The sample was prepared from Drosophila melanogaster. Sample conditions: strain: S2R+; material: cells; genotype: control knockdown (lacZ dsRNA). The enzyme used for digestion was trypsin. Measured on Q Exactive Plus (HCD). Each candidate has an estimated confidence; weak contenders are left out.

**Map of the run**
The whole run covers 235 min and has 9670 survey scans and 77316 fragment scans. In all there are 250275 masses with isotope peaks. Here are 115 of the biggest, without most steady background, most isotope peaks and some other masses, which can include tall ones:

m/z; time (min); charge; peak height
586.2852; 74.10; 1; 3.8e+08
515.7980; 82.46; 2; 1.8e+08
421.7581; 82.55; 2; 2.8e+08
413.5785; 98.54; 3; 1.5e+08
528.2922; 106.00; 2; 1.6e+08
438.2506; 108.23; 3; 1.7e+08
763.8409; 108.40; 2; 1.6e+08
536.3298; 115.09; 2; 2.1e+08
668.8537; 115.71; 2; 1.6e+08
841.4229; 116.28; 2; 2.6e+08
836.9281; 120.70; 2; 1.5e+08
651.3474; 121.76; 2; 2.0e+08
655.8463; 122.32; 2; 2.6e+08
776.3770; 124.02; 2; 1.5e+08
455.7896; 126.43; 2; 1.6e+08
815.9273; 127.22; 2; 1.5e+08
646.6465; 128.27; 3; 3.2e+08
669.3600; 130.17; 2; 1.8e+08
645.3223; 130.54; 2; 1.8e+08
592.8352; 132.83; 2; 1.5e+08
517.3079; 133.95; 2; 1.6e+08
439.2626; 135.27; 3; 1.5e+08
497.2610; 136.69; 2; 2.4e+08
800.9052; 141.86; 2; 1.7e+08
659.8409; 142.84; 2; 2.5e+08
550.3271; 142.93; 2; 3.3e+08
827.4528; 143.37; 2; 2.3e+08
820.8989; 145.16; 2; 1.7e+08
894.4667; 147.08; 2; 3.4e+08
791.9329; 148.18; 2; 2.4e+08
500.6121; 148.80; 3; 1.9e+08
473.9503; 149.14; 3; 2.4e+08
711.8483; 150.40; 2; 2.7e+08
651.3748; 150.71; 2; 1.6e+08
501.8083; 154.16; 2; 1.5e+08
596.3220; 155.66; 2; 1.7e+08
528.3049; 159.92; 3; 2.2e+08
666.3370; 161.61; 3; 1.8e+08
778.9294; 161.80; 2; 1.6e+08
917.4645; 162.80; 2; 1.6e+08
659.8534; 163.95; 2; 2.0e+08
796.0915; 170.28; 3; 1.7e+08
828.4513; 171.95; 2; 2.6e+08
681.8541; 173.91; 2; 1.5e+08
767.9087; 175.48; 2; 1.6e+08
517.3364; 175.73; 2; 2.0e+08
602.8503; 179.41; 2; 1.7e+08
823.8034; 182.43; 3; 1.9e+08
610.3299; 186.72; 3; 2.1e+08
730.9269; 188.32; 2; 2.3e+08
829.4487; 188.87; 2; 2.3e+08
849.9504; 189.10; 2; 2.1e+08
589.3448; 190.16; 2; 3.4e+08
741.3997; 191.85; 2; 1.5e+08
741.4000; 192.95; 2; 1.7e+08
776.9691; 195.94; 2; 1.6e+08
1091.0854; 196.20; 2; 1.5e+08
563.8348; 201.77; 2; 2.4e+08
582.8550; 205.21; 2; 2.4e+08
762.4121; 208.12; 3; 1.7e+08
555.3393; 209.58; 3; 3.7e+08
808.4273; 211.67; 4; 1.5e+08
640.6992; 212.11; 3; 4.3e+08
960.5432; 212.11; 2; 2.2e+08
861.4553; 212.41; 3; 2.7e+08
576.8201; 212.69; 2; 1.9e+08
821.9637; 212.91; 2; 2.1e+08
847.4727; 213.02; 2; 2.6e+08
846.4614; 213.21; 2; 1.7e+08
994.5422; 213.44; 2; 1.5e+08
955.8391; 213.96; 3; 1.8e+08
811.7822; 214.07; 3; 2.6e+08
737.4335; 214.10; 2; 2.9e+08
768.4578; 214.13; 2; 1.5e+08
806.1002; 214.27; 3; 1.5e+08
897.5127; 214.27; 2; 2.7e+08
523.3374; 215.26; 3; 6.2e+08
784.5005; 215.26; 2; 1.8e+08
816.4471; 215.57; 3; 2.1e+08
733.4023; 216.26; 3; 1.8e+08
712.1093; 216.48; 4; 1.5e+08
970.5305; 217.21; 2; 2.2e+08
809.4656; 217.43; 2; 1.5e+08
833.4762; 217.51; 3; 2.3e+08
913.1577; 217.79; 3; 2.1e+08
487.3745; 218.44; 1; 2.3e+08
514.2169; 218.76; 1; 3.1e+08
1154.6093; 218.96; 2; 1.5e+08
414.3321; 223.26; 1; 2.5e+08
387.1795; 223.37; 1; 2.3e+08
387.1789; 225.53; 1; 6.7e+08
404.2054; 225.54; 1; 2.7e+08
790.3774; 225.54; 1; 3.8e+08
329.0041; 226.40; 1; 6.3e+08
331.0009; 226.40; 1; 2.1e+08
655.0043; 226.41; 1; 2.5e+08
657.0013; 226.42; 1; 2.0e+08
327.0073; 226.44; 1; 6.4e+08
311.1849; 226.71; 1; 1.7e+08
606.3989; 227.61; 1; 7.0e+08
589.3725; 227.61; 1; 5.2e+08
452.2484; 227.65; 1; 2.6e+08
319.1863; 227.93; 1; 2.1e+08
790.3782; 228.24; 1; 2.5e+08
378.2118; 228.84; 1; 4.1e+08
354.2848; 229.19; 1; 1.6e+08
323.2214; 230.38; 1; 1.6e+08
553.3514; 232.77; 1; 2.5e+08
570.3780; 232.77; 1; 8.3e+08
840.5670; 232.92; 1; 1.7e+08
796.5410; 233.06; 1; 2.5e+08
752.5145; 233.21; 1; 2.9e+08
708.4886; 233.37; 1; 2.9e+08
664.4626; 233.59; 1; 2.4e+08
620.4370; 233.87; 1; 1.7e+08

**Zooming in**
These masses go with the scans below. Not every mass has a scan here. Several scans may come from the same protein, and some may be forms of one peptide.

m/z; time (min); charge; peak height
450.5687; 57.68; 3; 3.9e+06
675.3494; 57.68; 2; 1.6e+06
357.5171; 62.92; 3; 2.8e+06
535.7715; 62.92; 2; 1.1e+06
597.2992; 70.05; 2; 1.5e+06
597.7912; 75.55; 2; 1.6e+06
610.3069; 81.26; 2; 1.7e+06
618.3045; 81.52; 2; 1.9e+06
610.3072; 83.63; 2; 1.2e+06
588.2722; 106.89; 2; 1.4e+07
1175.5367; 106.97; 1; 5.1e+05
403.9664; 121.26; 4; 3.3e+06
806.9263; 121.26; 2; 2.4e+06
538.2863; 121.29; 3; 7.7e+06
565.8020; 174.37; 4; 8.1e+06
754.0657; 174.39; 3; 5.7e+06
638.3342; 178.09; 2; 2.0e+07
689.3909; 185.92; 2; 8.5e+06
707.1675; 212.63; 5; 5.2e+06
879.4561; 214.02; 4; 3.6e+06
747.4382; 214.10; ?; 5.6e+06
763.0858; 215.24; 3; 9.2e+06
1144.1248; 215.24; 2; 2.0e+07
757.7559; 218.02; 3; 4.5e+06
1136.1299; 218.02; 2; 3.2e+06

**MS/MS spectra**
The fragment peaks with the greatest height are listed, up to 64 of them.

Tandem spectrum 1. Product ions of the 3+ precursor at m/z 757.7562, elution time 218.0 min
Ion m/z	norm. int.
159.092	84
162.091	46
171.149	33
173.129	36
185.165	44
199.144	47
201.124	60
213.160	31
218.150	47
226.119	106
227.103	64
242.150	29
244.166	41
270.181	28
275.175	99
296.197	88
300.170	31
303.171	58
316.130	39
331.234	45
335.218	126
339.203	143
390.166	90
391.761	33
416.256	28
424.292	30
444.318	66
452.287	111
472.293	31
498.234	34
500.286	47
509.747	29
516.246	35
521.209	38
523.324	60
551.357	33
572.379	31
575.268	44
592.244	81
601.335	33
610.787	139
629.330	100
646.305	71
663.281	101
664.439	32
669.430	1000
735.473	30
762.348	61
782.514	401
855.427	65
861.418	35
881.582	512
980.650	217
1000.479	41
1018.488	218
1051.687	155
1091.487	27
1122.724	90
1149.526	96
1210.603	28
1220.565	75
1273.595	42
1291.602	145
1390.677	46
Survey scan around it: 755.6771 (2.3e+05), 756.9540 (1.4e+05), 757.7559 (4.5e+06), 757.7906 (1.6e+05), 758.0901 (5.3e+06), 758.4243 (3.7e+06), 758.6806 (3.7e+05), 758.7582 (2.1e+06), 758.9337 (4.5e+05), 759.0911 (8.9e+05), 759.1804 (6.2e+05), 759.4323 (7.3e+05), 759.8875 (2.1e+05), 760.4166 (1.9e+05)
Best candidate: LSLWEPEYMAAVVLPQLLAK
Certainty: near certain
Alternative assignments: none close
Fragment ions: 218.150 y2; 331.234 y3; 444.318 y4; 572.379 y5; 669.430 y6; 335.218 y6²⁺; 782.514 y7; 391.761 y7²⁺; 881.582 y8; 980.650 y9; 1051.687 y10; 1122.724 y11; 201.124 b2; 500.286 b4; 629.330 b5; 855.427 b7; 1018.488 b8; 1149.526 b9; 1220.565 b10; 1291.602 b11; 1390.677 b12; 296.197 b3-H2O; 1000.479 b8-H2O; 1273.595 b11-H2O; 173.129 a2; 472.293 a4; 601.335 a5; 171.149 int(VV-CO); 185.165 int(VL-CO); 199.144 int(VV); 213.160 int(VL); 226.119 int(PQ); 227.103 int(EP); 242.150 int(QL); 270.181 int(AVV); 300.170 int(LW); 316.130 int(WE); 339.203 int(LPQ); 390.166 int(PEY); 452.287 int(LPQL); 516.246 int(SLWE); 521.209 int(PEYM); 523.324 int(PQLLA); 592.244 int(PEYMA); 663.281 int(PEYMAA); 159.092 imm(W)

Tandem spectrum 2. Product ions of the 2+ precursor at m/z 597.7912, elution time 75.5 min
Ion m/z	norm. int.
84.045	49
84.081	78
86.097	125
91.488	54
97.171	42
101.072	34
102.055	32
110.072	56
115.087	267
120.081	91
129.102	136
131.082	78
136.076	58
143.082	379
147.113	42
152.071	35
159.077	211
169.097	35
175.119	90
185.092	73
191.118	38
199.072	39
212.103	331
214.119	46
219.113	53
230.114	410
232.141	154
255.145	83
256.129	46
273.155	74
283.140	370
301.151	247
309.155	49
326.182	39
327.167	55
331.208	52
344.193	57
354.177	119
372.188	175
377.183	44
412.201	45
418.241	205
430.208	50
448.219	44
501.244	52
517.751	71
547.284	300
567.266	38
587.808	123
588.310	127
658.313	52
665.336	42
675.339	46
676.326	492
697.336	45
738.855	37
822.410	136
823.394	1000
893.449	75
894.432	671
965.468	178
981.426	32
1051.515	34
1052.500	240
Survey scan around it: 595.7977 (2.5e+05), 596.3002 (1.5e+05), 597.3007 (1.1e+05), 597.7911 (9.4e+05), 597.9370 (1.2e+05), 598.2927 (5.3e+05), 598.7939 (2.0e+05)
Best candidate: AASAAFQ[Deamidated]ESVGR
Certainty: near certain
Alternative assignments: none close
Fragment ions: 175.119 y1; 232.141 y2; 331.208 y3; 418.241 y4; 547.284 y5; 676.326 y6; 823.394 y7; 412.201 y7²⁺; 894.432 y8; 965.468 y9; 1052.500 y10; 143.082 b2; 230.114 b3; 301.151 b4; 372.188 b5; 658.313 y6-H2O; 517.751 y10-H2O²⁺; 212.103 b3-H2O; 283.140 b4-H2O; 354.177 b5-H2O; 501.244 b6-H2O; 115.087 a2; 273.155 a4; 344.193 a5; 131.082 int(AS-CO); 159.077 int(AS); 191.118 int(AF-CO); 219.113 int(AF); 377.183 int(SAAF); 84.045 imm(E-H2O); 102.055 imm(E); 120.081 imm(F)

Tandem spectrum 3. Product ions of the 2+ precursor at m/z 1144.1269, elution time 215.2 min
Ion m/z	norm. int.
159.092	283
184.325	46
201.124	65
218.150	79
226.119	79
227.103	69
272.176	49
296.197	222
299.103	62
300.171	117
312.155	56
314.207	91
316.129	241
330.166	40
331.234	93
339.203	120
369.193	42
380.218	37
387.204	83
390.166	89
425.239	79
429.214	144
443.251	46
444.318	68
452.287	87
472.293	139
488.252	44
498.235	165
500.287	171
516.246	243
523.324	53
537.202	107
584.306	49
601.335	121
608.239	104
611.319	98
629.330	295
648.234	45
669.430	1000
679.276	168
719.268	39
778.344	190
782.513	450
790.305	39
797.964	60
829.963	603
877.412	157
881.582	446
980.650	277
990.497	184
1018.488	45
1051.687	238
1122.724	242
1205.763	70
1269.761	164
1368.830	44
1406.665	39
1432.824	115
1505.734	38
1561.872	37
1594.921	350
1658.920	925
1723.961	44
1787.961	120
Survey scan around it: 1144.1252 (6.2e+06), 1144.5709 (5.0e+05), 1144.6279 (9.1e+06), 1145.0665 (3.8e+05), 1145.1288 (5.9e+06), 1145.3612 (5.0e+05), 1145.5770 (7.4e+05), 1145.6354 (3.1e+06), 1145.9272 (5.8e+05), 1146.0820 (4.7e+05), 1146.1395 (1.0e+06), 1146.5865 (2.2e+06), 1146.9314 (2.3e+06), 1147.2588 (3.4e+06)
Relative to scan 1, the neutral mass is about 15.99 Da heavier. Shared peaks include that scan's y3, y4, y6, y7, y8, y9, y10 and y11. Moved by the same mass: scan 1's b12 to 1406.665.
Best candidate: LSLWEPEYM[Oxidation]AAVVLPQLLAK
Certainty: near certain
Alternative assignments: none close
Fragment ions: 218.150 y2; 331.234 y3; 444.318 y4; 669.430 y6; 782.513 y7; 881.582 y8; 980.650 y9; 1051.687 y10; 1122.724 y11; 1269.761 y12; 1432.824 y13; 1561.872 y14; 1658.920 y15; 829.963 y15²⁺; 1787.961 y16; 201.124 b2; 314.207 b3; 500.287 b4; 629.330 b5; 1018.488 b8; 1406.665 b12; 1505.734 b13; 1205.763 y12-CH4SO; 1368.830 y13-CH4SO; 1594.921 y15-CH4SO; 797.964 y15-CH4SO²⁺; 1723.961 y16-CH4SO; 296.197 b3-H2O; 611.319 b5-H2O; 472.293 a4; 601.335 a5; 990.497 a8; 226.119 int(PQ); 227.103 int(EP); 272.176 int(LW-CO); 300.171 int(LW); 316.129 int(WE); 339.203 int(LPQ); 369.193 int(SLW-H2O); 387.204 int(SLW); 390.166 int(PEY); 429.214 int(LWE); 452.287 int(LPQL); 516.246 int(SLWE); 523.324 int(PQLLA); 537.202 int(PEYM[Oxidation]); 608.239 int(PEYM[Oxidation]A); 679.276 int(PEYM[Oxidation]AA); 159.092 imm(W)

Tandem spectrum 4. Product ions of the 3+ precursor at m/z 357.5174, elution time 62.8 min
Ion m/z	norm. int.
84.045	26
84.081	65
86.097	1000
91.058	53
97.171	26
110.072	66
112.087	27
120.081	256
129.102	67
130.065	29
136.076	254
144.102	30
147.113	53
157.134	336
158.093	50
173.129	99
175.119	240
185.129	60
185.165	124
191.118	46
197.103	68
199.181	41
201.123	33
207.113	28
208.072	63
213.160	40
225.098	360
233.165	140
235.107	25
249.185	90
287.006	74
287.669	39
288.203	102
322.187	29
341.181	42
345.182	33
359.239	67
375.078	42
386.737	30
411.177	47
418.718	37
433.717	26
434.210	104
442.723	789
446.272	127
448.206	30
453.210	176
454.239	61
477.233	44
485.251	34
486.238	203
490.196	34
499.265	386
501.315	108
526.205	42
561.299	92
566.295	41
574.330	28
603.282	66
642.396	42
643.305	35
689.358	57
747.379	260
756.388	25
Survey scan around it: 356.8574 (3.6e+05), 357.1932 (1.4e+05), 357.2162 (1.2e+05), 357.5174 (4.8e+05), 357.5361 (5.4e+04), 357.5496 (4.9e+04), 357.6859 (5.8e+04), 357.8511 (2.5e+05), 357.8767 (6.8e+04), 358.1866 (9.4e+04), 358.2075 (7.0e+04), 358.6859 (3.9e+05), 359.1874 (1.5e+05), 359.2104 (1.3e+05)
Best candidate: VSHWDSAIR
Certainty: near certain
Alternative assignments: none close
Fragment ions: 175.119 y1; 288.203 y2; 359.239 y3; 446.272 y4; 561.299 y5; 747.379 y6; 442.723 y7²⁺; 486.238 y8²⁺; 158.093 y1-NH3; 433.717 y7-H2O²⁺; 434.210 y7-NH3²⁺; 477.233 y8-H2O²⁺; 157.134 int(AI-CO); 185.129 int(AI); 197.103 int(SH-CO); 225.098 int(SH); 411.177 int(SHW); 526.205 int(SHWD); 86.097 imm(L/I); 110.072 imm(H); 112.087 imm(R-NH3)

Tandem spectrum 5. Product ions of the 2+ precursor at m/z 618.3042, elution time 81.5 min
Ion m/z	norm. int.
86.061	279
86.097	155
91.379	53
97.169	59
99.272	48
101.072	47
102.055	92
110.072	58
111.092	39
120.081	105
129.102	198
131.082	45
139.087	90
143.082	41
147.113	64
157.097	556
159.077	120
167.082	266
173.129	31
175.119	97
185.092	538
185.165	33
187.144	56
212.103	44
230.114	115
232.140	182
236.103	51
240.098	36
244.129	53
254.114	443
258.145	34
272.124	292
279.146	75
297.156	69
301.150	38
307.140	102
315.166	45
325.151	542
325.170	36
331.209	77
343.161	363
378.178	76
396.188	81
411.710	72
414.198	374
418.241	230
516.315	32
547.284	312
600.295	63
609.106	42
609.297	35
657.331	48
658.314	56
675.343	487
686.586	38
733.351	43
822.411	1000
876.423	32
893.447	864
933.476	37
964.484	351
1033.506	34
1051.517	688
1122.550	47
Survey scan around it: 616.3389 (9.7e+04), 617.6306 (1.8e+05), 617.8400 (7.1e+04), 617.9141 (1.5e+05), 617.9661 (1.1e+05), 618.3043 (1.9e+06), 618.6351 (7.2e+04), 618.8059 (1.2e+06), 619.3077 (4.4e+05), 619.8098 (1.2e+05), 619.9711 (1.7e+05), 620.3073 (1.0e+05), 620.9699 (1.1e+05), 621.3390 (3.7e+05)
Relative to scan 2, the neutral mass is about 41.03 Da heavier. The peaks in common include that scan's y1, y2, y3, y4 and y5.
Best candidate: [Acetyl]-AASAAFQESVGR
Certainty: very likely
Alternative assignments: none close
Fragment ions: 175.119 y1; 232.140 y2; 331.209 y3; 418.241 y4; 547.284 y5; 675.343 y6; 822.411 y7; 411.710 y7²⁺; 893.447 y8; 964.484 y9; 1051.517 y10; 1122.550 y11; 185.092 b2; 272.124 b3; 343.161 b4; 414.198 b5; 657.331 y6-H2O; 658.314 y6-NH3; 876.423 y8-NH3; 1033.506 y10-H2O; 167.082 b2-H2O; 254.114 b3-H2O; 325.151 b4-H2O; 396.188 b5-H2O; 86.061 a1; 157.097 a2; 244.129 a3; 315.166 a4; 609.297 parent-H2O²⁺; 131.082 int(AS-CO); 143.082 int(AA); 159.077 int(AS); 212.103 int(ASA-H2O); 230.114 int(ASA); 301.150 int(ASAA); 101.072 imm(Q); 102.055 imm(E); 120.081 imm(F)

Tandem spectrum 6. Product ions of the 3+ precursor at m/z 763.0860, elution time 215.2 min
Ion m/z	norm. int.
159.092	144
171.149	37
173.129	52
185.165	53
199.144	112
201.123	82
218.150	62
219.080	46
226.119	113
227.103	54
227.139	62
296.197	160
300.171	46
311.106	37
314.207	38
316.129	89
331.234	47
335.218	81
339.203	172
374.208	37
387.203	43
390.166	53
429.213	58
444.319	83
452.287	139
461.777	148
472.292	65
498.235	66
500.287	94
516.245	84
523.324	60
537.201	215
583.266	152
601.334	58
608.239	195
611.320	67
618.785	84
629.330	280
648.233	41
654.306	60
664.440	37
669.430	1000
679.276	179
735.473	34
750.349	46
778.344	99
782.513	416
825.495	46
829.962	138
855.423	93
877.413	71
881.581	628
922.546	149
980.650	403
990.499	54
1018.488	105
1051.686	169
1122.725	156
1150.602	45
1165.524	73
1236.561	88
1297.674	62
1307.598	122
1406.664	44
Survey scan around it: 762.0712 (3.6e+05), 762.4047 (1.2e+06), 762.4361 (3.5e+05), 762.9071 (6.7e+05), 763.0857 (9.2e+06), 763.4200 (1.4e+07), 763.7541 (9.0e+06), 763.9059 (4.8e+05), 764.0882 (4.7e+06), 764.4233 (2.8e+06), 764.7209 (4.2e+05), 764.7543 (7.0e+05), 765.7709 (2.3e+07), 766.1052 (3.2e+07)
The same neutral mass as scan 3, at another charge and at about the same time. Shared peaks include scan 3's y4, y6, y7, y8, y9, y10, y11 and y15²⁺.
Best candidate: LSLWEPEYM[Oxidation]AAVVLPQLLAK
Certainty: near certain
Alternative assignments: none close
Fragment ions: 218.150 y2; 331.234 y3; 444.319 y4; 669.430 y6; 335.218 y6²⁺; 782.513 y7; 881.581 y8; 980.650 y9; 1051.686 y10; 1122.725 y11; 829.962 y15²⁺; 201.123 b2; 314.207 b3; 500.287 b4; 629.330 b5; 855.423 b7; 1018.488 b8; 1165.524 b9; 1236.561 b10; 1307.598 b11; 1406.664 b12; 296.197 b3-H2O; 611.320 b5-H2O; 173.129 a2; 472.292 a4; 601.334 a5; 990.499 a8; 171.149 int(VV-CO); 199.144 int(VV); 219.080 int(M[Oxidation]A); 226.119 int(PQ); 227.103 int(EP); 300.171 int(LW); 311.106 int(YM[Oxidation]); 316.129 int(WE); 339.203 int(LPQ); 387.203 int(SLW); 390.166 int(PEY); 429.213 int(LWE); 452.287 int(LPQL); 516.245 int(SLWE); 523.324 int(PQLLA); 537.201 int(PEYM[Oxidation]); 608.239 int(PEYM[Oxidation]A); 679.276 int(PEYM[Oxidation]AA); 159.092 imm(W)

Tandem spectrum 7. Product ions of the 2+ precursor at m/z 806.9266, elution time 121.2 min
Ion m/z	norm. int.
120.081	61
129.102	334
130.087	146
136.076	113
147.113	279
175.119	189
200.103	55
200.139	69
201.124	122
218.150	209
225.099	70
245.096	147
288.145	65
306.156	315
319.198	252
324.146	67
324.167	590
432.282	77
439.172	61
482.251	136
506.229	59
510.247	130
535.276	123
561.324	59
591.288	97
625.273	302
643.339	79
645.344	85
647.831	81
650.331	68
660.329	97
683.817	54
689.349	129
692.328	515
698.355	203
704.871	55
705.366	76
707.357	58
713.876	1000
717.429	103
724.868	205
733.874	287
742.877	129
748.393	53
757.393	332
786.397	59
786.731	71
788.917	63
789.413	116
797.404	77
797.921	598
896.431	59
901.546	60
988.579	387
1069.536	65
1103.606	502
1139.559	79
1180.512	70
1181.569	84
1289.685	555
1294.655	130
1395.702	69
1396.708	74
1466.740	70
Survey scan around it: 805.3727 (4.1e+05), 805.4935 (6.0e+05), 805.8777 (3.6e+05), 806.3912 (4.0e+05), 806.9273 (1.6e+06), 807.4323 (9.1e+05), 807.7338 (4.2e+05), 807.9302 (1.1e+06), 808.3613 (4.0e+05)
Relative to scan 4, the neutral mass is about 542.31 Da heavier. Shifted by that mass: that scan's y1 to 717.429 (y6 here), y3 to 901.546 (y8 here), y4 to 988.579 (y9 here), y5 to 1103.606 (y10 here), y6 to 1289.685 (y11 here).
Best candidate: VSHWDSAIRELTAK
Certainty: near certain
Alternative assignments: none close
Fragment ions: 147.113 y1; 218.150 y2; 319.198 y3; 432.282 y4; 561.324 y5; 717.429 y6; 901.546 y8; 988.579 y9; 1103.606 y10; 1289.685 y11; 645.344 y11²⁺; 713.876 y12²⁺; 757.393 y13²⁺; 324.167 b3; 510.247 b4; 625.273 b5; 896.431 b8; 1181.569 b10; 591.288 b10²⁺; 1294.655 b11; 647.831 b11²⁺; 1395.702 b12; 698.355 b12²⁺; 1466.740 b13; 733.874 b13²⁺; 129.102 y1-H2O; 130.087 y1-NH3; 200.139 y2-H2O; 201.124 y2-NH3; 704.871 y12-H2O²⁺; 705.366 y12-NH3²⁺; 748.393 y13-H2O²⁺; 306.156 b3-H2O; 689.349 b12-H2O²⁺; 724.868 b13-H2O²⁺; 482.251 a4; 797.921 parent-H2O²⁺; 225.099 int(SH); 324.146 int(HW); 439.172 int(HWD); 1396.708 b12+i

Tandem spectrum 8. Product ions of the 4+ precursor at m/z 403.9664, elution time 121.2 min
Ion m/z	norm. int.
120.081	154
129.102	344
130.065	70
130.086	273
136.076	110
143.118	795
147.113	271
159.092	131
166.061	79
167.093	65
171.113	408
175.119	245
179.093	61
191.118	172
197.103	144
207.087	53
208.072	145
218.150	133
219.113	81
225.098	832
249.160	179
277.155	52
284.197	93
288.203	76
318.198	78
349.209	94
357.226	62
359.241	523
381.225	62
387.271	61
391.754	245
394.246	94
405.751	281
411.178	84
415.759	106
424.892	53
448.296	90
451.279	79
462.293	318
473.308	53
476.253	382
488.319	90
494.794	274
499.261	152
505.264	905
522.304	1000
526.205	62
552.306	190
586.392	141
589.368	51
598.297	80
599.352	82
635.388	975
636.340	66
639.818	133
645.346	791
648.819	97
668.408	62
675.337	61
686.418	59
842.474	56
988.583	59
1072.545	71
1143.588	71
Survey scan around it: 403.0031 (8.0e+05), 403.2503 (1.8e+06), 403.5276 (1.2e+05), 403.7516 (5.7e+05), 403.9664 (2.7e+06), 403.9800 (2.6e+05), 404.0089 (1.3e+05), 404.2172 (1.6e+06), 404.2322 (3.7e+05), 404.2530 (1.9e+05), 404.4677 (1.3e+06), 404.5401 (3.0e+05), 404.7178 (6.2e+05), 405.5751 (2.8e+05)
The same neutral mass as scan 7, at another charge and at about the same time. The peaks in common include that scan's y1, y2, y9 and y11²⁺.
Best candidate: VSHWDSAIRELTAK
Certainty: near certain
Alternative assignments: none close
Fragment ions: 147.113 y1; 218.150 y2; 415.759 y7²⁺; 451.279 y8²⁺; 988.583 y9; 494.794 y9²⁺; 552.306 y10²⁺; 645.346 y11²⁺; 476.253 y12³⁺; 505.264 y13³⁺; 129.102 y1-H2O; 130.086 y1-NH3; 636.340 y11-H2O²⁺; 411.178 int(SHW); 526.205 int(SHWD); 159.092 imm(W)

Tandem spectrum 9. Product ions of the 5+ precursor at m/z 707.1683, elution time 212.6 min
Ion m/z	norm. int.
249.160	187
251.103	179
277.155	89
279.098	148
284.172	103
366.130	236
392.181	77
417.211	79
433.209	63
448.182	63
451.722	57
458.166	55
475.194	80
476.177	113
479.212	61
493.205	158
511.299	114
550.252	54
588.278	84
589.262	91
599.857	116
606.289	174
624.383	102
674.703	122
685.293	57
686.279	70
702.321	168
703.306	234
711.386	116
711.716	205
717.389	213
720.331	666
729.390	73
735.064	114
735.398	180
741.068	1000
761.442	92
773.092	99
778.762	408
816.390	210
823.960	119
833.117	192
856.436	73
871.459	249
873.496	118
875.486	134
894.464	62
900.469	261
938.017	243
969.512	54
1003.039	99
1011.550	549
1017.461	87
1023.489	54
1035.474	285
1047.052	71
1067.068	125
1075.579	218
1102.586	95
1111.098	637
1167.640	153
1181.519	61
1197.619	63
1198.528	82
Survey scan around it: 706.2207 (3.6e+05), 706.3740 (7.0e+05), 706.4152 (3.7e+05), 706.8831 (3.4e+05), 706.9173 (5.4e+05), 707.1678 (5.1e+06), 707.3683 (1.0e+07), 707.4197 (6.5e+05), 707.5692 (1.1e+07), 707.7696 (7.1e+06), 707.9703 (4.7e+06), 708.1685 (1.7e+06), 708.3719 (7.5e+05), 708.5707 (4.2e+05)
Best candidate: QNSYLNISDYIAQFEVYREPLINHLVQHK
Certainty: near certain
Alternative assignments: none close
Fragment ions: 284.172 y2; 511.299 y4; 624.383 y5; 761.442 y6; 875.486 y7; 599.857 y10²⁺; 823.960 y13²⁺; 873.496 y14²⁺; 938.017 y15²⁺; 1011.550 y16²⁺; 674.703 y16³⁺; 1075.579 y17²⁺; 717.389 y17³⁺; 1111.098 y18²⁺; 741.068 y18³⁺; 1167.640 y19²⁺; 778.762 y19³⁺; 833.117 y20³⁺; 871.459 y21³⁺; 900.469 y22³⁺; 493.205 b4; 606.289 b5; 720.331 b6; 1035.474 b9; 1198.528 b10; 1003.039 y16-NH3²⁺; 1067.068 y17-NH3²⁺; 1102.586 y18-NH3²⁺; 475.194 b4-H2O; 476.177 b4-NH3; 588.278 b5-H2O; 589.262 b5-NH3; 702.321 b6-H2O; 703.306 b6-NH3; 816.390 b7-NH3; 1017.461 b9-H2O; 1181.519 b10-NH3; 249.160 int(YL-CO); 251.103 int(SY); 277.155 int(YL); 279.098 int(DY); 366.130 int(SDY); 392.181 int(DYI); 479.212 int(ISDY)

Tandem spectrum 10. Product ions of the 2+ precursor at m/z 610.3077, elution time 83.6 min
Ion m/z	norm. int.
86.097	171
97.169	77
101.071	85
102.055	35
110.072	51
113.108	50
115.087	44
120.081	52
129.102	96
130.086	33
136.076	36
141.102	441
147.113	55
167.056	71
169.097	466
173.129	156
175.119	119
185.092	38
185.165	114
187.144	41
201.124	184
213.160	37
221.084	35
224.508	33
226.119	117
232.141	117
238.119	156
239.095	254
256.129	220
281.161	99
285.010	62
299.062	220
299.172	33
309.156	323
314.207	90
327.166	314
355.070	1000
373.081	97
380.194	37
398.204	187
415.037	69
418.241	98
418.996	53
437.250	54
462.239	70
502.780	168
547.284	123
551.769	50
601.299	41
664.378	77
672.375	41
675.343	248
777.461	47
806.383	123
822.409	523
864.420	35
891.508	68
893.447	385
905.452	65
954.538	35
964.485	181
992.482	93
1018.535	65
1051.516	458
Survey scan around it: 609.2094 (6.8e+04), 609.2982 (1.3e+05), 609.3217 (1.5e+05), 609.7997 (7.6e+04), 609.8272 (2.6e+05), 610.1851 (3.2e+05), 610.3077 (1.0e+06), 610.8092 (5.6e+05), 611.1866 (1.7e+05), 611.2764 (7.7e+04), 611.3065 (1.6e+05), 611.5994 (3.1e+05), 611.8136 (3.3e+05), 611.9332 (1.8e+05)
Against scan 5, the neutral mass is about 15.99 Da lighter. The peaks in common include that scan's y2, y4, y5, y6, y7, y8, y9 and y10. Moved by the same mass: that scan's b2 to 169.097, b3 to 256.129, b4 to 327.166, b5 to 398.204.
Best candidate: [Delta:H(2)C(2)]-AASAAFQESVGR
Certainty: likely
Alternative assignments: none close
Fragment ions: 175.119 y1; 232.141 y2; 418.241 y4; 547.284 y5; 675.343 y6; 822.409 y7; 893.447 y8; 964.485 y9; 1051.516 y10; 169.097 b2; 256.129 b3; 327.166 b4; 398.204 b5; 238.119 b3-H2O; 309.156 b4-H2O; 380.194 b5-H2O; 141.102 a2; 299.172 a4; 601.299 parent-H2O²⁺; 101.071 imm(Q); 102.055 imm(E); 120.081 imm(F)

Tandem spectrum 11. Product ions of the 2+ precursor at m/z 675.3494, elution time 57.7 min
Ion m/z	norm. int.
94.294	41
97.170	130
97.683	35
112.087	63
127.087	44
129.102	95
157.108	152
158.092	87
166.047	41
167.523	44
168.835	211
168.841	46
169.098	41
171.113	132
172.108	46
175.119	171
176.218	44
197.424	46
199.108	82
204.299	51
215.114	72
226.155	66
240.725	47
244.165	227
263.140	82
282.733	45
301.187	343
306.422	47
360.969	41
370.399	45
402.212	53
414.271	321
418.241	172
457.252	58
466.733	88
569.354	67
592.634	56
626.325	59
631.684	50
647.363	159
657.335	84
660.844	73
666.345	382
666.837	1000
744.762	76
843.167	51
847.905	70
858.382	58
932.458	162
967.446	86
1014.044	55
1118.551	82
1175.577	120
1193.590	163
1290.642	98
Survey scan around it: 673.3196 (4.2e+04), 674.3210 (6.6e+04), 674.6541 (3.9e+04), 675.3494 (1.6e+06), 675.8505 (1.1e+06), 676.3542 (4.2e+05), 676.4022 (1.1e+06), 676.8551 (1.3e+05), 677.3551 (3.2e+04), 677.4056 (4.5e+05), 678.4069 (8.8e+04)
Compared with scan 5, the neutral mass is about 114.09 Da heavier. The peaks in common include scan 5's y1 and y4. Shifted by that mass: scan 5's b4 to 457.252 (b5 here).
Best candidate: RAASAAFQESVGR
Certainty: near certain
Alternative assignments: none close
Fragment ions: 175.119 y1; 418.241 y4; 1193.590 y12; 457.252 b5; 402.212 b8²⁺; 932.458 b9; 466.733 b9²⁺; 1118.551 b11; 1175.577 b12; 157.108 y1-H2O; 158.092 y1-NH3; 215.114 y2-NH3; 666.345 parent-H2O²⁺; 666.837 parent-NH3²⁺; 112.087 imm(R-NH3)

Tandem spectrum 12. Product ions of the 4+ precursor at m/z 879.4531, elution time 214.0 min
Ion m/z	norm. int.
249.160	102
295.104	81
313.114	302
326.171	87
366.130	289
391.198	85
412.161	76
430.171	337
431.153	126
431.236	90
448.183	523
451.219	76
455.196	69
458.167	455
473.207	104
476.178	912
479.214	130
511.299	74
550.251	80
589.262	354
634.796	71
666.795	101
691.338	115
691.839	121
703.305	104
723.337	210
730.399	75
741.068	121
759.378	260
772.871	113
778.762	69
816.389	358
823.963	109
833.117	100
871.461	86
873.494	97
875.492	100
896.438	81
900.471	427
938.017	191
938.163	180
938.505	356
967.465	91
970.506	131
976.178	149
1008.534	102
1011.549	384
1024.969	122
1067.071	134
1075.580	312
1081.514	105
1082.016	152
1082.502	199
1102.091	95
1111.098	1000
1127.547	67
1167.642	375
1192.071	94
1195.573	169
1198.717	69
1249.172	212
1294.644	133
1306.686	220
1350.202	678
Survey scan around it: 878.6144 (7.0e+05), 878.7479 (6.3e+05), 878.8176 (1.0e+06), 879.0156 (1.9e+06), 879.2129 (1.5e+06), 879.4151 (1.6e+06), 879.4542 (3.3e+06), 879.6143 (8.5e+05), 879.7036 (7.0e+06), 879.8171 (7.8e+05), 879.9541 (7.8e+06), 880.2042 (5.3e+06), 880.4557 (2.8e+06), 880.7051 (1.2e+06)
Relative to scan 9, this peptide measures about 17.02 Da lighter. Shared peaks include that scan's y17²⁺, y18²⁺, y18³⁺, y19²⁺, y19³⁺, y20³⁺, y21³⁺ and y22³⁺. Moved by the same mass: scan 9's b4 to 476.178, b5 to 589.262, b6 to 703.305.
Best candidate: [Gln->pyro-Glu]-QNSYLNISDYIAQFEVYREPLINHLVQHK
Certainty: near certain
Alternative assignments: none close
Fragment ions: 511.299 y4; 875.492 y7; 1198.717 y10; 823.963 y13²⁺; 873.494 y14²⁺; 938.017 y15²⁺; 1011.549 y16²⁺; 1075.580 y17²⁺; 1111.098 y18²⁺; 741.068 y18³⁺; 1167.642 y19²⁺; 778.762 y19³⁺; 1249.172 y20²⁺; 833.117 y20³⁺; 1306.686 y21²⁺; 871.461 y21³⁺; 1350.202 y22²⁺; 900.471 y22³⁺; 938.163 y23³⁺; 976.178 y24³⁺; 313.114 b3; 476.178 b4; 589.262 b5; 703.305 b6; 816.389 b7; 1067.071 y17-NH3²⁺; 1102.091 y18-H2O²⁺; 295.104 b3-H2O; 458.167 b4-H2O; 448.183 a4; 366.130 int(SDY); 391.198 int(YLN); 479.214 int(ISDY); 938.505 y23³⁺+i

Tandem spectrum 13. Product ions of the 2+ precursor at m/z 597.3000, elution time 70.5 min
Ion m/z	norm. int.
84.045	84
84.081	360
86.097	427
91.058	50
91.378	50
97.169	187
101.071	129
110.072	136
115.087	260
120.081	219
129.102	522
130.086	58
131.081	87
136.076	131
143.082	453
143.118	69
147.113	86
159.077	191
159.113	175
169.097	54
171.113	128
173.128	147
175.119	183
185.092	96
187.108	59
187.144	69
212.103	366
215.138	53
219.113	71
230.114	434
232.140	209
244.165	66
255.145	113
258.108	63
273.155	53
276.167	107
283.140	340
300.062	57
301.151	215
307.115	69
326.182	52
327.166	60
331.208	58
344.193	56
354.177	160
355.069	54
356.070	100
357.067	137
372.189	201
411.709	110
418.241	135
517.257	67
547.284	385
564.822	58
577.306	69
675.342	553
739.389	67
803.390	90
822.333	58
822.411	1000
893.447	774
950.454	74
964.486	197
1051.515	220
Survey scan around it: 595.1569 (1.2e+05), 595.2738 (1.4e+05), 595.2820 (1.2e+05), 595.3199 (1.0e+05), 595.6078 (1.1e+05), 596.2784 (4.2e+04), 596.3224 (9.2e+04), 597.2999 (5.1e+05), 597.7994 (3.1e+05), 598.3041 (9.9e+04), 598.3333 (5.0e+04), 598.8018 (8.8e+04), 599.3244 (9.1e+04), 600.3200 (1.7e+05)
Against scan 2, this peptide measures about 0.98 Da lighter. The peaks in common include scan 2's b3, b4, b5, y1, y2, y3, y4 and y5. Moved by the same mass, divided by the ion's charge: that scan's y6 to 675.342, y7 to 822.411, y7²⁺ to 411.709, y8 to 893.447, y9 to 964.486.
Best candidate: AASAAFQESVGR
Certainty: near certain
Alternative assignments: none close
Fragment ions: 175.119 y1; 232.140 y2; 331.208 y3; 418.241 y4; 547.284 y5; 675.342 y6; 822.411 y7; 411.709 y7²⁺; 893.447 y8; 964.486 y9; 1051.515 y10; 143.082 b2; 230.114 b3; 301.151 b4; 372.189 b5; 517.257 y10-H2O²⁺; 212.103 b3-H2O; 283.140 b4-H2O; 354.177 b5-H2O; 115.087 a2; 273.155 a4; 344.193 a5; 131.081 int(AS-CO); 159.077 int(AS); 159.113 int(SV-CO); 169.097 int(SV-H2O); 187.108 int(SV); 219.113 int(AF); 258.108 int(QE); 84.045 imm(E-H2O); 101.071 imm(Q); 120.081 imm(F)

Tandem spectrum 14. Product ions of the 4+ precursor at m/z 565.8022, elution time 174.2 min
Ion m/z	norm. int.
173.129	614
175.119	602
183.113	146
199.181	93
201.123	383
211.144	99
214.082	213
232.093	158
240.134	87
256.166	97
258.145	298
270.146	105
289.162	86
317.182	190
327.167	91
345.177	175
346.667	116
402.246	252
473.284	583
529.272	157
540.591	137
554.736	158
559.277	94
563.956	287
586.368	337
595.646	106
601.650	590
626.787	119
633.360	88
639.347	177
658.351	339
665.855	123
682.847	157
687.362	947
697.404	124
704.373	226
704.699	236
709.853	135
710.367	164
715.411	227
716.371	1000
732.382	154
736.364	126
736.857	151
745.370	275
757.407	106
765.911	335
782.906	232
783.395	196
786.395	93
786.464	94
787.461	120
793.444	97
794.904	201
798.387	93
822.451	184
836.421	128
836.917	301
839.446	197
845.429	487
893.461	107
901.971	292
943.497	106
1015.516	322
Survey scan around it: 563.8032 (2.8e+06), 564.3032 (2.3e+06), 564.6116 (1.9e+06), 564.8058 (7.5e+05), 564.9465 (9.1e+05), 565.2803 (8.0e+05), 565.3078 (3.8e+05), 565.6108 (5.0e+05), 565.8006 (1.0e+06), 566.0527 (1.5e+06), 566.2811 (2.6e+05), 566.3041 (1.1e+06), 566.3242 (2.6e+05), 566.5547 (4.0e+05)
Best candidate: ISSGLLTVAVFDREVNC[Nethylmaleimide]RR
Certainty: near certain
Alternative assignments: none close
Fragment ions: 175.119 y1; 559.277 y3; 529.272 y7²⁺; 709.853 y10²⁺; 745.370 y11²⁺; 794.904 y12²⁺; 845.429 y13²⁺; 563.956 y13³⁺; 901.971 y14²⁺; 601.650 y14³⁺; 639.347 y15³⁺; 658.351 y16³⁺; 687.362 y17³⁺; 716.371 y18³⁺; 201.123 b2; 345.177 b4; 736.364 y11-H2O²⁺; 736.857 y11-NH3²⁺; 786.395 y12-NH3²⁺; 836.421 y13-H2O²⁺; 836.917 y13-NH3²⁺; 893.461 y14-NH3²⁺; 183.113 b2-H2O; 270.146 b3-H2O; 327.167 b4-H2O; 173.129 a2; 317.182 a4; 214.082 int(SSG-H2O); 232.093 int(SSG); 240.134 int(SGL-H2O); 258.145 int(SGL)

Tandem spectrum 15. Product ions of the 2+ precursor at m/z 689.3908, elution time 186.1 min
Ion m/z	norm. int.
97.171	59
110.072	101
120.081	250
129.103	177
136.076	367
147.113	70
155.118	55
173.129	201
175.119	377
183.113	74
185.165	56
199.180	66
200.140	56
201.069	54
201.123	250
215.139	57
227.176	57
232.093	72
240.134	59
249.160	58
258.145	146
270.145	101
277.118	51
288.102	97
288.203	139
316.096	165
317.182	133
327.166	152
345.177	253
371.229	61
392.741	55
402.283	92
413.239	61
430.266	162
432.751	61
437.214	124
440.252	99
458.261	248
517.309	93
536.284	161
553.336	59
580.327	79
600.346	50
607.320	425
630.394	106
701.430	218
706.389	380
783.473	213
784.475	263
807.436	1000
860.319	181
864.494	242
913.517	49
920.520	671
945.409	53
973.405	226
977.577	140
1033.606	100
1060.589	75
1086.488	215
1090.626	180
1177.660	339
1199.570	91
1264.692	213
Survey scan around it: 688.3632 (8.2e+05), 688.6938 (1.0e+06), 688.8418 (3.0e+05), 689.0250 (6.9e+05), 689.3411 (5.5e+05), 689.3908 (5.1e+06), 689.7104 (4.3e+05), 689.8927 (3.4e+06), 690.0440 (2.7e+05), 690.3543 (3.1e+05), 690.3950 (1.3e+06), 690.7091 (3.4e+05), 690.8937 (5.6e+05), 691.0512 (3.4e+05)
Relative to scan 14, this peptide measures about 882.41 Da lighter. Shared peaks include that scan's b2, b4 and y1.
Best candidate: ISSGLLTVAVFDR
Certainty: near certain
Alternative assignments: none close
Fragment ions: 175.119 y1; 437.214 y3; 536.284 y4; 607.320 y5; 706.389 y6; 807.436 y7; 920.520 y8; 1033.606 y9; 517.309 y9²⁺; 1090.626 y10; 1177.660 y11; 1264.692 y12; 201.123 b2; 345.177 b4; 458.261 b5; 580.327 y11-H2O²⁺; 183.113 b2-H2O; 270.145 b3-H2O; 327.166 b4-H2O; 440.252 b5-H2O; 553.336 b6-H2O; 173.129 a2; 317.182 a4; 430.266 a5; 199.180 int(LL-CO); 215.139 int(LT); 227.176 int(LL); 232.093 int(SSG); 240.134 int(SGL-H2O); 258.145 int(SGL); 371.229 int(SGLL); 120.081 imm(F)

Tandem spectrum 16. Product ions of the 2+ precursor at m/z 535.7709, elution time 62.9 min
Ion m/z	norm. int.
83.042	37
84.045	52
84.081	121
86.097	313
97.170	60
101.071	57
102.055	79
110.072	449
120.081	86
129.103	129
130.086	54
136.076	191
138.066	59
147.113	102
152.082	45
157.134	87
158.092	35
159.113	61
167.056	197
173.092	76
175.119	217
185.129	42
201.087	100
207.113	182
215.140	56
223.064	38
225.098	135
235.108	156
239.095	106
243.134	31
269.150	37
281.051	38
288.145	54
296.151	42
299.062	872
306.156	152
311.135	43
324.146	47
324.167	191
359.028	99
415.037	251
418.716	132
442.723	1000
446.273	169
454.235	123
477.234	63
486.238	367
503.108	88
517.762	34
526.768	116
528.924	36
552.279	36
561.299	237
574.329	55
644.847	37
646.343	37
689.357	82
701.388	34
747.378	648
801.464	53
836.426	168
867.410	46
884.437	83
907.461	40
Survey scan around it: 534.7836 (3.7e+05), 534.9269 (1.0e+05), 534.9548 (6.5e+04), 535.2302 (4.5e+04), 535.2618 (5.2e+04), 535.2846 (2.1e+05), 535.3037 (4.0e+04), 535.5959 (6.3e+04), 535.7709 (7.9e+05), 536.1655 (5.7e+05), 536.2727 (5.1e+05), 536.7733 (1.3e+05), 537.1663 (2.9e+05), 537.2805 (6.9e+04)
The same neutral mass as scan 4, at another charge and at about the same time. Recurring here: scan 4's y1, y4, y5, y6, y7²⁺ and y8²⁺.
Best candidate: VSHWDSAIR
Certainty: near certain
Alternative assignments: none close
Fragment ions: 175.119 y1; 446.273 y4; 561.299 y5; 747.378 y6; 884.437 y7; 442.723 y7²⁺; 486.238 y8²⁺; 324.167 b3; 158.092 y1-NH3; 867.410 y7-NH3; 477.234 y8-H2O²⁺; 306.156 b3-H2O; 159.113 a2; 526.768 parent-H2O²⁺; 157.134 int(AI-CO); 185.129 int(AI); 225.098 int(SH); 296.151 int(HW-CO); 324.146 int(HW); 86.097 imm(L/I); 110.072 imm(H)

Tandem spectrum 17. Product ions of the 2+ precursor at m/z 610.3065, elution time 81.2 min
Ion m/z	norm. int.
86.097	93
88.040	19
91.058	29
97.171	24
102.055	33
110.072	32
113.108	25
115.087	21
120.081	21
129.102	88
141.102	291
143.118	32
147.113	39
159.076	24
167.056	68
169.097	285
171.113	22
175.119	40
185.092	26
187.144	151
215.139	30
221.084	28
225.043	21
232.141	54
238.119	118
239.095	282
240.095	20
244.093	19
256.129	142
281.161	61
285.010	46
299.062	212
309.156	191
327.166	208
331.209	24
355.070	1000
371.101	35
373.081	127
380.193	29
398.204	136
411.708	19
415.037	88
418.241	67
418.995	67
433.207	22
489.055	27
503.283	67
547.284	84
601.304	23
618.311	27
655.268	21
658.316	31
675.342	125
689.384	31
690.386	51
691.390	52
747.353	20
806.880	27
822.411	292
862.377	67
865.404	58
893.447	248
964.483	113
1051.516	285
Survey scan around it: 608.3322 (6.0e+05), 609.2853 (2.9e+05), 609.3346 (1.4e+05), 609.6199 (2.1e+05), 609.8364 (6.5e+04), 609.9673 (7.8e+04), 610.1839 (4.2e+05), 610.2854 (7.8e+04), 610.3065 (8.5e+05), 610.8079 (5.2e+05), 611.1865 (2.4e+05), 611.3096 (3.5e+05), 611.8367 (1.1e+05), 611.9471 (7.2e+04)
Relative to scan 13, the neutral mass is about 26.01 Da heavier. Recurring here: scan 13's y4, y5, y6, y7, y7²⁺, y8, y9 and y10. Shifted by that mass: that scan's b2 to 169.097, b3 to 256.129, b4 to 327.166, b5 to 398.204.
Best candidate: [Delta:H(2)C(2)]-AASAAFQESVGR
Certainty: very likely
Alternative assignments: none close
Fragment ions: 175.119 y1; 232.141 y2; 331.209 y3; 418.241 y4; 547.284 y5; 675.342 y6; 822.411 y7; 411.708 y7²⁺; 893.447 y8; 964.483 y9; 1051.516 y10; 169.097 b2; 256.129 b3; 327.166 b4; 398.204 b5; 658.316 y6-NH3; 238.119 b3-H2O; 309.156 b4-H2O; 380.193 b5-H2O; 141.102 a2; 601.304 parent-H2O²⁺; 159.076 int(AS); 102.055 imm(E); 120.081 imm(F)

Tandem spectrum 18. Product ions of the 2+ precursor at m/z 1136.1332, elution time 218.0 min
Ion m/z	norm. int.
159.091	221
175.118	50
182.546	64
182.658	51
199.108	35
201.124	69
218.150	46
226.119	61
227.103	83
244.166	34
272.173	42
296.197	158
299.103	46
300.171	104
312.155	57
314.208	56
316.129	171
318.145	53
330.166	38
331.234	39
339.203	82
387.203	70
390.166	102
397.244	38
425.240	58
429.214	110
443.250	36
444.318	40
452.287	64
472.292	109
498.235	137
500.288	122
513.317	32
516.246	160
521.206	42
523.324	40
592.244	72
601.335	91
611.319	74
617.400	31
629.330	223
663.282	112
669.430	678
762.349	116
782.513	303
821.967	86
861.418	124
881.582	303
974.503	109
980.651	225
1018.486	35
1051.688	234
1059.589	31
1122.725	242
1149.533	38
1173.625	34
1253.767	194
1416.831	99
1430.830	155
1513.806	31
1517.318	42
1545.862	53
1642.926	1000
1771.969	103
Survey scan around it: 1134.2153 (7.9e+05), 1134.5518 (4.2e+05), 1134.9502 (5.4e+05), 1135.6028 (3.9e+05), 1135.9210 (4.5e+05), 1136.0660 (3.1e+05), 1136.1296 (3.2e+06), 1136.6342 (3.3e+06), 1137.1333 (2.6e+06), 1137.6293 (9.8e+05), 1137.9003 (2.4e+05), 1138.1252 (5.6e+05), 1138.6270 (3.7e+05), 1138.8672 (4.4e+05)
Same neutral mass as scan 1, in a different charge state and at about the same time. The peaks in common include scan 1's y3, y4, y6, y7, y8, y9, y10 and y11.
Best candidate: LSLWEPEYMAAVVLPQLLAK
Certainty: very likely
Alternative assignments: none close
Fragment ions: 218.150 y2; 331.234 y3; 444.318 y4; 669.430 y6; 782.513 y7; 881.582 y8; 980.651 y9; 1051.688 y10; 1122.725 y11; 1253.767 y12; 1416.831 y13; 1545.862 y14; 1642.926 y15; 821.967 y15²⁺; 1771.969 y16; 201.124 b2; 314.208 b3; 500.288 b4; 629.330 b5; 1018.486 b8; 1149.533 b9; 296.197 b3-H2O; 611.319 b5-H2O; 472.292 a4; 601.335 a5; 199.108 int(EP-CO); 226.119 int(PQ); 227.103 int(EP); 300.171 int(LW); 316.129 int(WE); 339.203 int(LPQ); 387.203 int(SLW); 390.166 int(PEY); 429.214 int(LWE); 452.287 int(LPQL); 516.246 int(SLWE); 521.206 int(PEYM); 523.324 int(PQLLA); 592.244 int(PEYMA); 663.282 int(PEYMAA); 159.091 imm(W)

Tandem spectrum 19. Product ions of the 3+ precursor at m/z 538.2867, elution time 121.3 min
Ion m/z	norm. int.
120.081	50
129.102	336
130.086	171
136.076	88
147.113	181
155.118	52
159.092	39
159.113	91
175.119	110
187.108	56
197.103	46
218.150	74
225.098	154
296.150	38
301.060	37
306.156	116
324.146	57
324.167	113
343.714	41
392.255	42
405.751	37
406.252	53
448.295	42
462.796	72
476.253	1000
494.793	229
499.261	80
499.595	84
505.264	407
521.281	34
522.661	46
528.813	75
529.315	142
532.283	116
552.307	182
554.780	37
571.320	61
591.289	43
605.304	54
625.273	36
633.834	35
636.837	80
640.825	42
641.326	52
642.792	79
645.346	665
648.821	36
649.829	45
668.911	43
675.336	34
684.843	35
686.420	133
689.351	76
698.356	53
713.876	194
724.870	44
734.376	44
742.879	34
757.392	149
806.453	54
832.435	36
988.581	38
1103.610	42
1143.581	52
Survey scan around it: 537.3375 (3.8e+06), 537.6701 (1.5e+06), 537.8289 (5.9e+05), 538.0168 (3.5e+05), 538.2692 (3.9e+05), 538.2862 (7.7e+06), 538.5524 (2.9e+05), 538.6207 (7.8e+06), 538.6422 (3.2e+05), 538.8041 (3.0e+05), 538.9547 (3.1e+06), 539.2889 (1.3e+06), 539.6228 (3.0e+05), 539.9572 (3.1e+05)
The same neutral mass as scan 7, in a different charge state and at about the same time. Shared peaks include scan 7's b12²⁺, y1, y2, y9, y10, y11²⁺, y12²⁺ and y13²⁺.
Best candidate: VSHWDSAIRELTAK
Certainty: near certain
Alternative assignments: none close
Fragment ions: 147.113 y1; 218.150 y2; 988.581 y9; 494.793 y9²⁺; 1103.610 y10; 552.307 y10²⁺; 645.346 y11²⁺; 713.876 y12²⁺; 476.253 y12³⁺; 757.392 y13²⁺; 505.264 y13³⁺; 187.108 b2; 324.167 b3; 625.273 b5; 591.289 b10²⁺; 698.356 b12²⁺; 129.102 y1-H2O; 130.086 y1-NH3; 636.837 y11-NH3²⁺; 306.156 b3-H2O; 689.351 b12-H2O²⁺; 724.870 b13-H2O²⁺; 159.113 a2; 532.283 parent-H2O³⁺; 197.103 int(SH-CO); 225.098 int(SH); 296.150 int(HW-CO); 324.146 int(HW); 159.092 imm(W)

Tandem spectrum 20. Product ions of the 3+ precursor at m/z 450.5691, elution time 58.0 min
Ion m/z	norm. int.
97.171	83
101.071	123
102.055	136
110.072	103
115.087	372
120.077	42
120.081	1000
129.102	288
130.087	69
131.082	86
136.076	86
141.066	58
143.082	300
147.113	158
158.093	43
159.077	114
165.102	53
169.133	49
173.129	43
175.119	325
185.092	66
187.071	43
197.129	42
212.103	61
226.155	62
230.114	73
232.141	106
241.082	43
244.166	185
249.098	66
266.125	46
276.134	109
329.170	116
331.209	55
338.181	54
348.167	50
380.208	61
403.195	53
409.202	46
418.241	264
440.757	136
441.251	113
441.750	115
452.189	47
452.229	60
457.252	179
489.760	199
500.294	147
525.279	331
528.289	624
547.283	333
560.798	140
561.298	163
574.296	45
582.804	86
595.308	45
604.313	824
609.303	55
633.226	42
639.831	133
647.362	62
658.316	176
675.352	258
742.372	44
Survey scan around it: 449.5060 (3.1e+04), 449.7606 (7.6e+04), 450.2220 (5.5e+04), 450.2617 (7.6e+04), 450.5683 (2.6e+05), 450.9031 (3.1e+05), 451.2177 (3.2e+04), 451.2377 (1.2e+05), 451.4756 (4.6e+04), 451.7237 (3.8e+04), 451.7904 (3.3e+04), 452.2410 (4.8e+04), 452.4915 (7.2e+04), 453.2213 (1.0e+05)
The same neutral mass as scan 11, in a different charge state and at about the same time. Recurring here: scan 11's b5, y1 and y4.
Best candidate: RAASAAFQESVGR
Certainty: near certain
Alternative assignments: none close
Fragment ions: 175.119 y1; 232.141 y2; 331.209 y3; 418.241 y4; 547.283 y5; 457.252 b5; 528.289 b6; 675.352 b7; 338.181 b7²⁺; 158.093 y1-NH3; 658.316 y6-NH3; 329.170 y6-H2O²⁺; 403.195 y7-NH3²⁺; 500.294 a6; 647.362 a7; 212.103 int(AAS-H2O); 230.114 int(AAS); 101.071 imm(Q); 102.055 imm(E); 120.081 imm(F)

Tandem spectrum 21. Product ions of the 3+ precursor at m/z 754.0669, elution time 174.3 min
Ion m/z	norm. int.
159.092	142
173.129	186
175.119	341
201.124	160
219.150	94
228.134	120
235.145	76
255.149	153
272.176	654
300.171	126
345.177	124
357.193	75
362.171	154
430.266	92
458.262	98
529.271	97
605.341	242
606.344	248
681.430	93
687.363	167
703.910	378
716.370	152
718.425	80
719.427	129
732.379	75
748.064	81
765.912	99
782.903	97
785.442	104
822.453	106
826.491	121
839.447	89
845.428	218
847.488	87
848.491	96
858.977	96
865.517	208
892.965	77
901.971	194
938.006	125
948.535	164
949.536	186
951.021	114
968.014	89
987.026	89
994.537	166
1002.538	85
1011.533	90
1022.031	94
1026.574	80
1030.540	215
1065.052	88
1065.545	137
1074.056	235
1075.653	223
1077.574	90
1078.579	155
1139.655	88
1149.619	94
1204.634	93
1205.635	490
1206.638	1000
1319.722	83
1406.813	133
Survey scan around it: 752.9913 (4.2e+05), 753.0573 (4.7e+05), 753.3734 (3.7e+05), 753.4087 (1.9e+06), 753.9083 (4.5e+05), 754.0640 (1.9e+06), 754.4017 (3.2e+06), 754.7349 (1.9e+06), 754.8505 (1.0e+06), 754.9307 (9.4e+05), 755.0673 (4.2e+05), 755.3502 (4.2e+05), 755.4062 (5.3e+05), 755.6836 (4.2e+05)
Same neutral mass as scan 14, in a different charge state and at about the same time. Shared peaks include scan 14's b2, b4, y1, y7²⁺, y13²⁺, y14²⁺, y17³⁺ and y18³⁺.
Best candidate: ISSGLLTVAVFDREVNC[Nethylmaleimide]RR
Certainty: very likely
Alternative assignments: none close
Fragment ions: 175.119 y1; 529.271 y7²⁺; 845.428 y13²⁺; 901.971 y14²⁺; 987.026 y16²⁺; 1030.540 y17²⁺; 687.363 y17³⁺; 1074.056 y18²⁺; 716.370 y18³⁺; 201.124 b2; 345.177 b4; 458.262 b5; 892.965 y14-H2O²⁺; 1022.031 y17-NH3²⁺; 1065.052 y18-H2O²⁺; 1065.545 y18-NH3²⁺; 785.442 b15-H2O²⁺; 173.129 a2; 430.266 a5; 748.064 parent-H2O³⁺; 362.171 int(VFD)

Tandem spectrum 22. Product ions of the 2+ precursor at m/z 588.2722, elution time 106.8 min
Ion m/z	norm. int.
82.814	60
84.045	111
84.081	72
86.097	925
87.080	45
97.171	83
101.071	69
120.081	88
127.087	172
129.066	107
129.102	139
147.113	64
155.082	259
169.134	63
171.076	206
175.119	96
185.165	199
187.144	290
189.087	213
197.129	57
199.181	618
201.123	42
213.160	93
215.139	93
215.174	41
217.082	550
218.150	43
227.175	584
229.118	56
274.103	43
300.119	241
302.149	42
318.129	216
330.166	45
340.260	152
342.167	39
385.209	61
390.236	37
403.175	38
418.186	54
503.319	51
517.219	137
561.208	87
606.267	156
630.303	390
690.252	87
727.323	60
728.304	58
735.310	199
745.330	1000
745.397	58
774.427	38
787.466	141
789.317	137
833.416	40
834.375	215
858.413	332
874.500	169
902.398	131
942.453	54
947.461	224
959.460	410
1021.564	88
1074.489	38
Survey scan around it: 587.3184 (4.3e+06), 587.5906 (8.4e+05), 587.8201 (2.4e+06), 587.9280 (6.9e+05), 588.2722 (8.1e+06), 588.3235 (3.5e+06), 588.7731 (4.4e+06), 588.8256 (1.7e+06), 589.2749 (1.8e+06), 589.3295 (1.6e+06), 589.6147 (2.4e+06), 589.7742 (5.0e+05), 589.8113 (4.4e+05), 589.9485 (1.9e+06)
Best candidate: TDTIDINC[Nethylmaleimide]R
Certainty: near certain
Alternative assignments: none close
Fragment ions: 175.119 y1; 403.175 y2; 517.219 y3; 630.303 y4; 745.330 y5; 858.413 y6; 959.460 y7; 1074.489 y8; 217.082 b2; 318.129 b3; 727.323 y5-H2O; 728.304 y5-NH3; 300.119 b3-H2O; 189.087 a2; 187.144 int(TI-CO); 197.129 int(TI-H2O); 201.123 int(ID-CO); 215.139 int(TI); 229.118 int(ID); 330.166 int(DTI); 86.097 imm(L/I)

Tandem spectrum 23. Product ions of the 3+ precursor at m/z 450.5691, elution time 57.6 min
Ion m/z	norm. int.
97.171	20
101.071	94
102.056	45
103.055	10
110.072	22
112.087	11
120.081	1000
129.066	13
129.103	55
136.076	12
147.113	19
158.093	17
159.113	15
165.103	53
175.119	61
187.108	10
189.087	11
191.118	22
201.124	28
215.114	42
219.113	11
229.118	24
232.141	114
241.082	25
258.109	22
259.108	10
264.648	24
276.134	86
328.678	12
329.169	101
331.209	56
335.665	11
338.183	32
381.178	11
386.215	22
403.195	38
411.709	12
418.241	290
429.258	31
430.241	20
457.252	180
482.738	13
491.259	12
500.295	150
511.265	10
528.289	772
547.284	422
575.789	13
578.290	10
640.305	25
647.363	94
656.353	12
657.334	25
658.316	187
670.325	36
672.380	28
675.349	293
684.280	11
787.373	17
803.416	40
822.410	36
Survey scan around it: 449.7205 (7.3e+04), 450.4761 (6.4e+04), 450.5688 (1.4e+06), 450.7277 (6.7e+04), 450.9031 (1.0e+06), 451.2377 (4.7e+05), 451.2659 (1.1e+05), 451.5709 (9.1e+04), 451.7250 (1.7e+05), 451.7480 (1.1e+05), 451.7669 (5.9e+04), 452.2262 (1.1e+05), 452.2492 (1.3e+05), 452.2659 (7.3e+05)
The same precursor as scan 20 and at about the same time. The peaks in common include that scan's b5, b6, b7²⁺, y1, y2, y3, y4 and y5.
Best candidate: RAASAAFQESVGR
Certainty: near certain
Alternative assignments: none close
Fragment ions: 175.119 y1; 232.141 y2; 331.209 y3; 418.241 y4; 547.284 y5; 822.410 y7; 411.709 y7²⁺; 386.215 b4; 457.252 b5; 528.289 b6; 264.648 b6²⁺; 338.183 b7²⁺; 803.416 b8; 158.093 y1-NH3; 215.114 y2-NH3; 658.316 y6-NH3; 329.169 y6-H2O²⁺; 403.195 y7-NH3²⁺; 511.265 b6-NH3; 429.258 a5; 500.295 a6; 675.349 parent²⁺; 159.113 int(SV-CO); 187.108 int(SV); 191.118 int(AF-CO); 219.113 int(AF); 258.109 int(QE); 276.134 int(FQ); 101.071 imm(Q); 102.056 imm(E); 112.087 imm(R-NH3); 120.081 imm(F)

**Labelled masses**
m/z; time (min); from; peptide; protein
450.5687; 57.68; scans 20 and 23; RAASAAFQESVGR; Tbcd
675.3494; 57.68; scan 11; RAASAAFQESVGR; Tbcd
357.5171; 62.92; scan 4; VSHWDSAIR; Tbcd
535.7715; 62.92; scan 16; VSHWDSAIR; Tbcd
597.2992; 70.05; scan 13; AASAAFQESVGR; Tbcd
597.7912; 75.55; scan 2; AASAAFQ[Deamidated]ESVGR; Tbcd
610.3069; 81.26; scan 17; [Delta:H(2)C(2)]-AASAAFQESVGR; Tbcd
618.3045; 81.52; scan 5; [Acetyl]-AASAAFQESVGR; Tbcd
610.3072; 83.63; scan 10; [Delta:H(2)C(2)]-AASAAFQESVGR (uncertain); Tbcd, if the peptide is right
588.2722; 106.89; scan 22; TDTIDINC[Nethylmaleimide]R; Tbcd
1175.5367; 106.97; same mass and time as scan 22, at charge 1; TDTIDINC[Nethylmaleimide]R; Tbcd
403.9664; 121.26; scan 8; VSHWDSAIRELTAK; Tbcd
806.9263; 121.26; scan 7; VSHWDSAIRELTAK; Tbcd
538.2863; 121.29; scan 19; VSHWDSAIRELTAK; Tbcd
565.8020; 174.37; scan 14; ISSGLLTVAVFDREVNC[Nethylmaleimide]RR; Tbcd
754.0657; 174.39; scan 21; ISSGLLTVAVFDREVNC[Nethylmaleimide]RR; Tbcd
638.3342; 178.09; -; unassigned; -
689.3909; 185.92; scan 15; ISSGLLTVAVFDR; Tbcd
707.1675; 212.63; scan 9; QNSYLNISDYIAQFEVYREPLINHLVQHK; Tbcd
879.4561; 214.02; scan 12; [Gln->pyro-Glu]-QNSYLNISDYIAQFEVYREPLINHLVQHK; Tbcd
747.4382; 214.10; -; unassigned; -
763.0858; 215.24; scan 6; LSLWEPEYM[Oxidation]AAVVLPQLLAK; Tbcd
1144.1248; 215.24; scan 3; LSLWEPEYM[Oxidation]AAVVLPQLLAK; Tbcd
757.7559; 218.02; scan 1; LSLWEPEYMAAVVLPQLLAK; Tbcd
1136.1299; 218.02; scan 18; LSLWEPEYMAAVVLPQLLAK; Tbcd

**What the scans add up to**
- Scans 1, 2, 3, 4, 5, 6, 7, 8, 9, 11, 12, 13, 14, 15, 16, 17, 18, 19, 20, 21, 22 and 23: 9 peptides of Tubulin-specific chaperone D (Tbcd, Q9VQ78). These scans cover residues 484-514, 537-579 and 584-612 of its 1189 residues. Scan 10 may belong here too.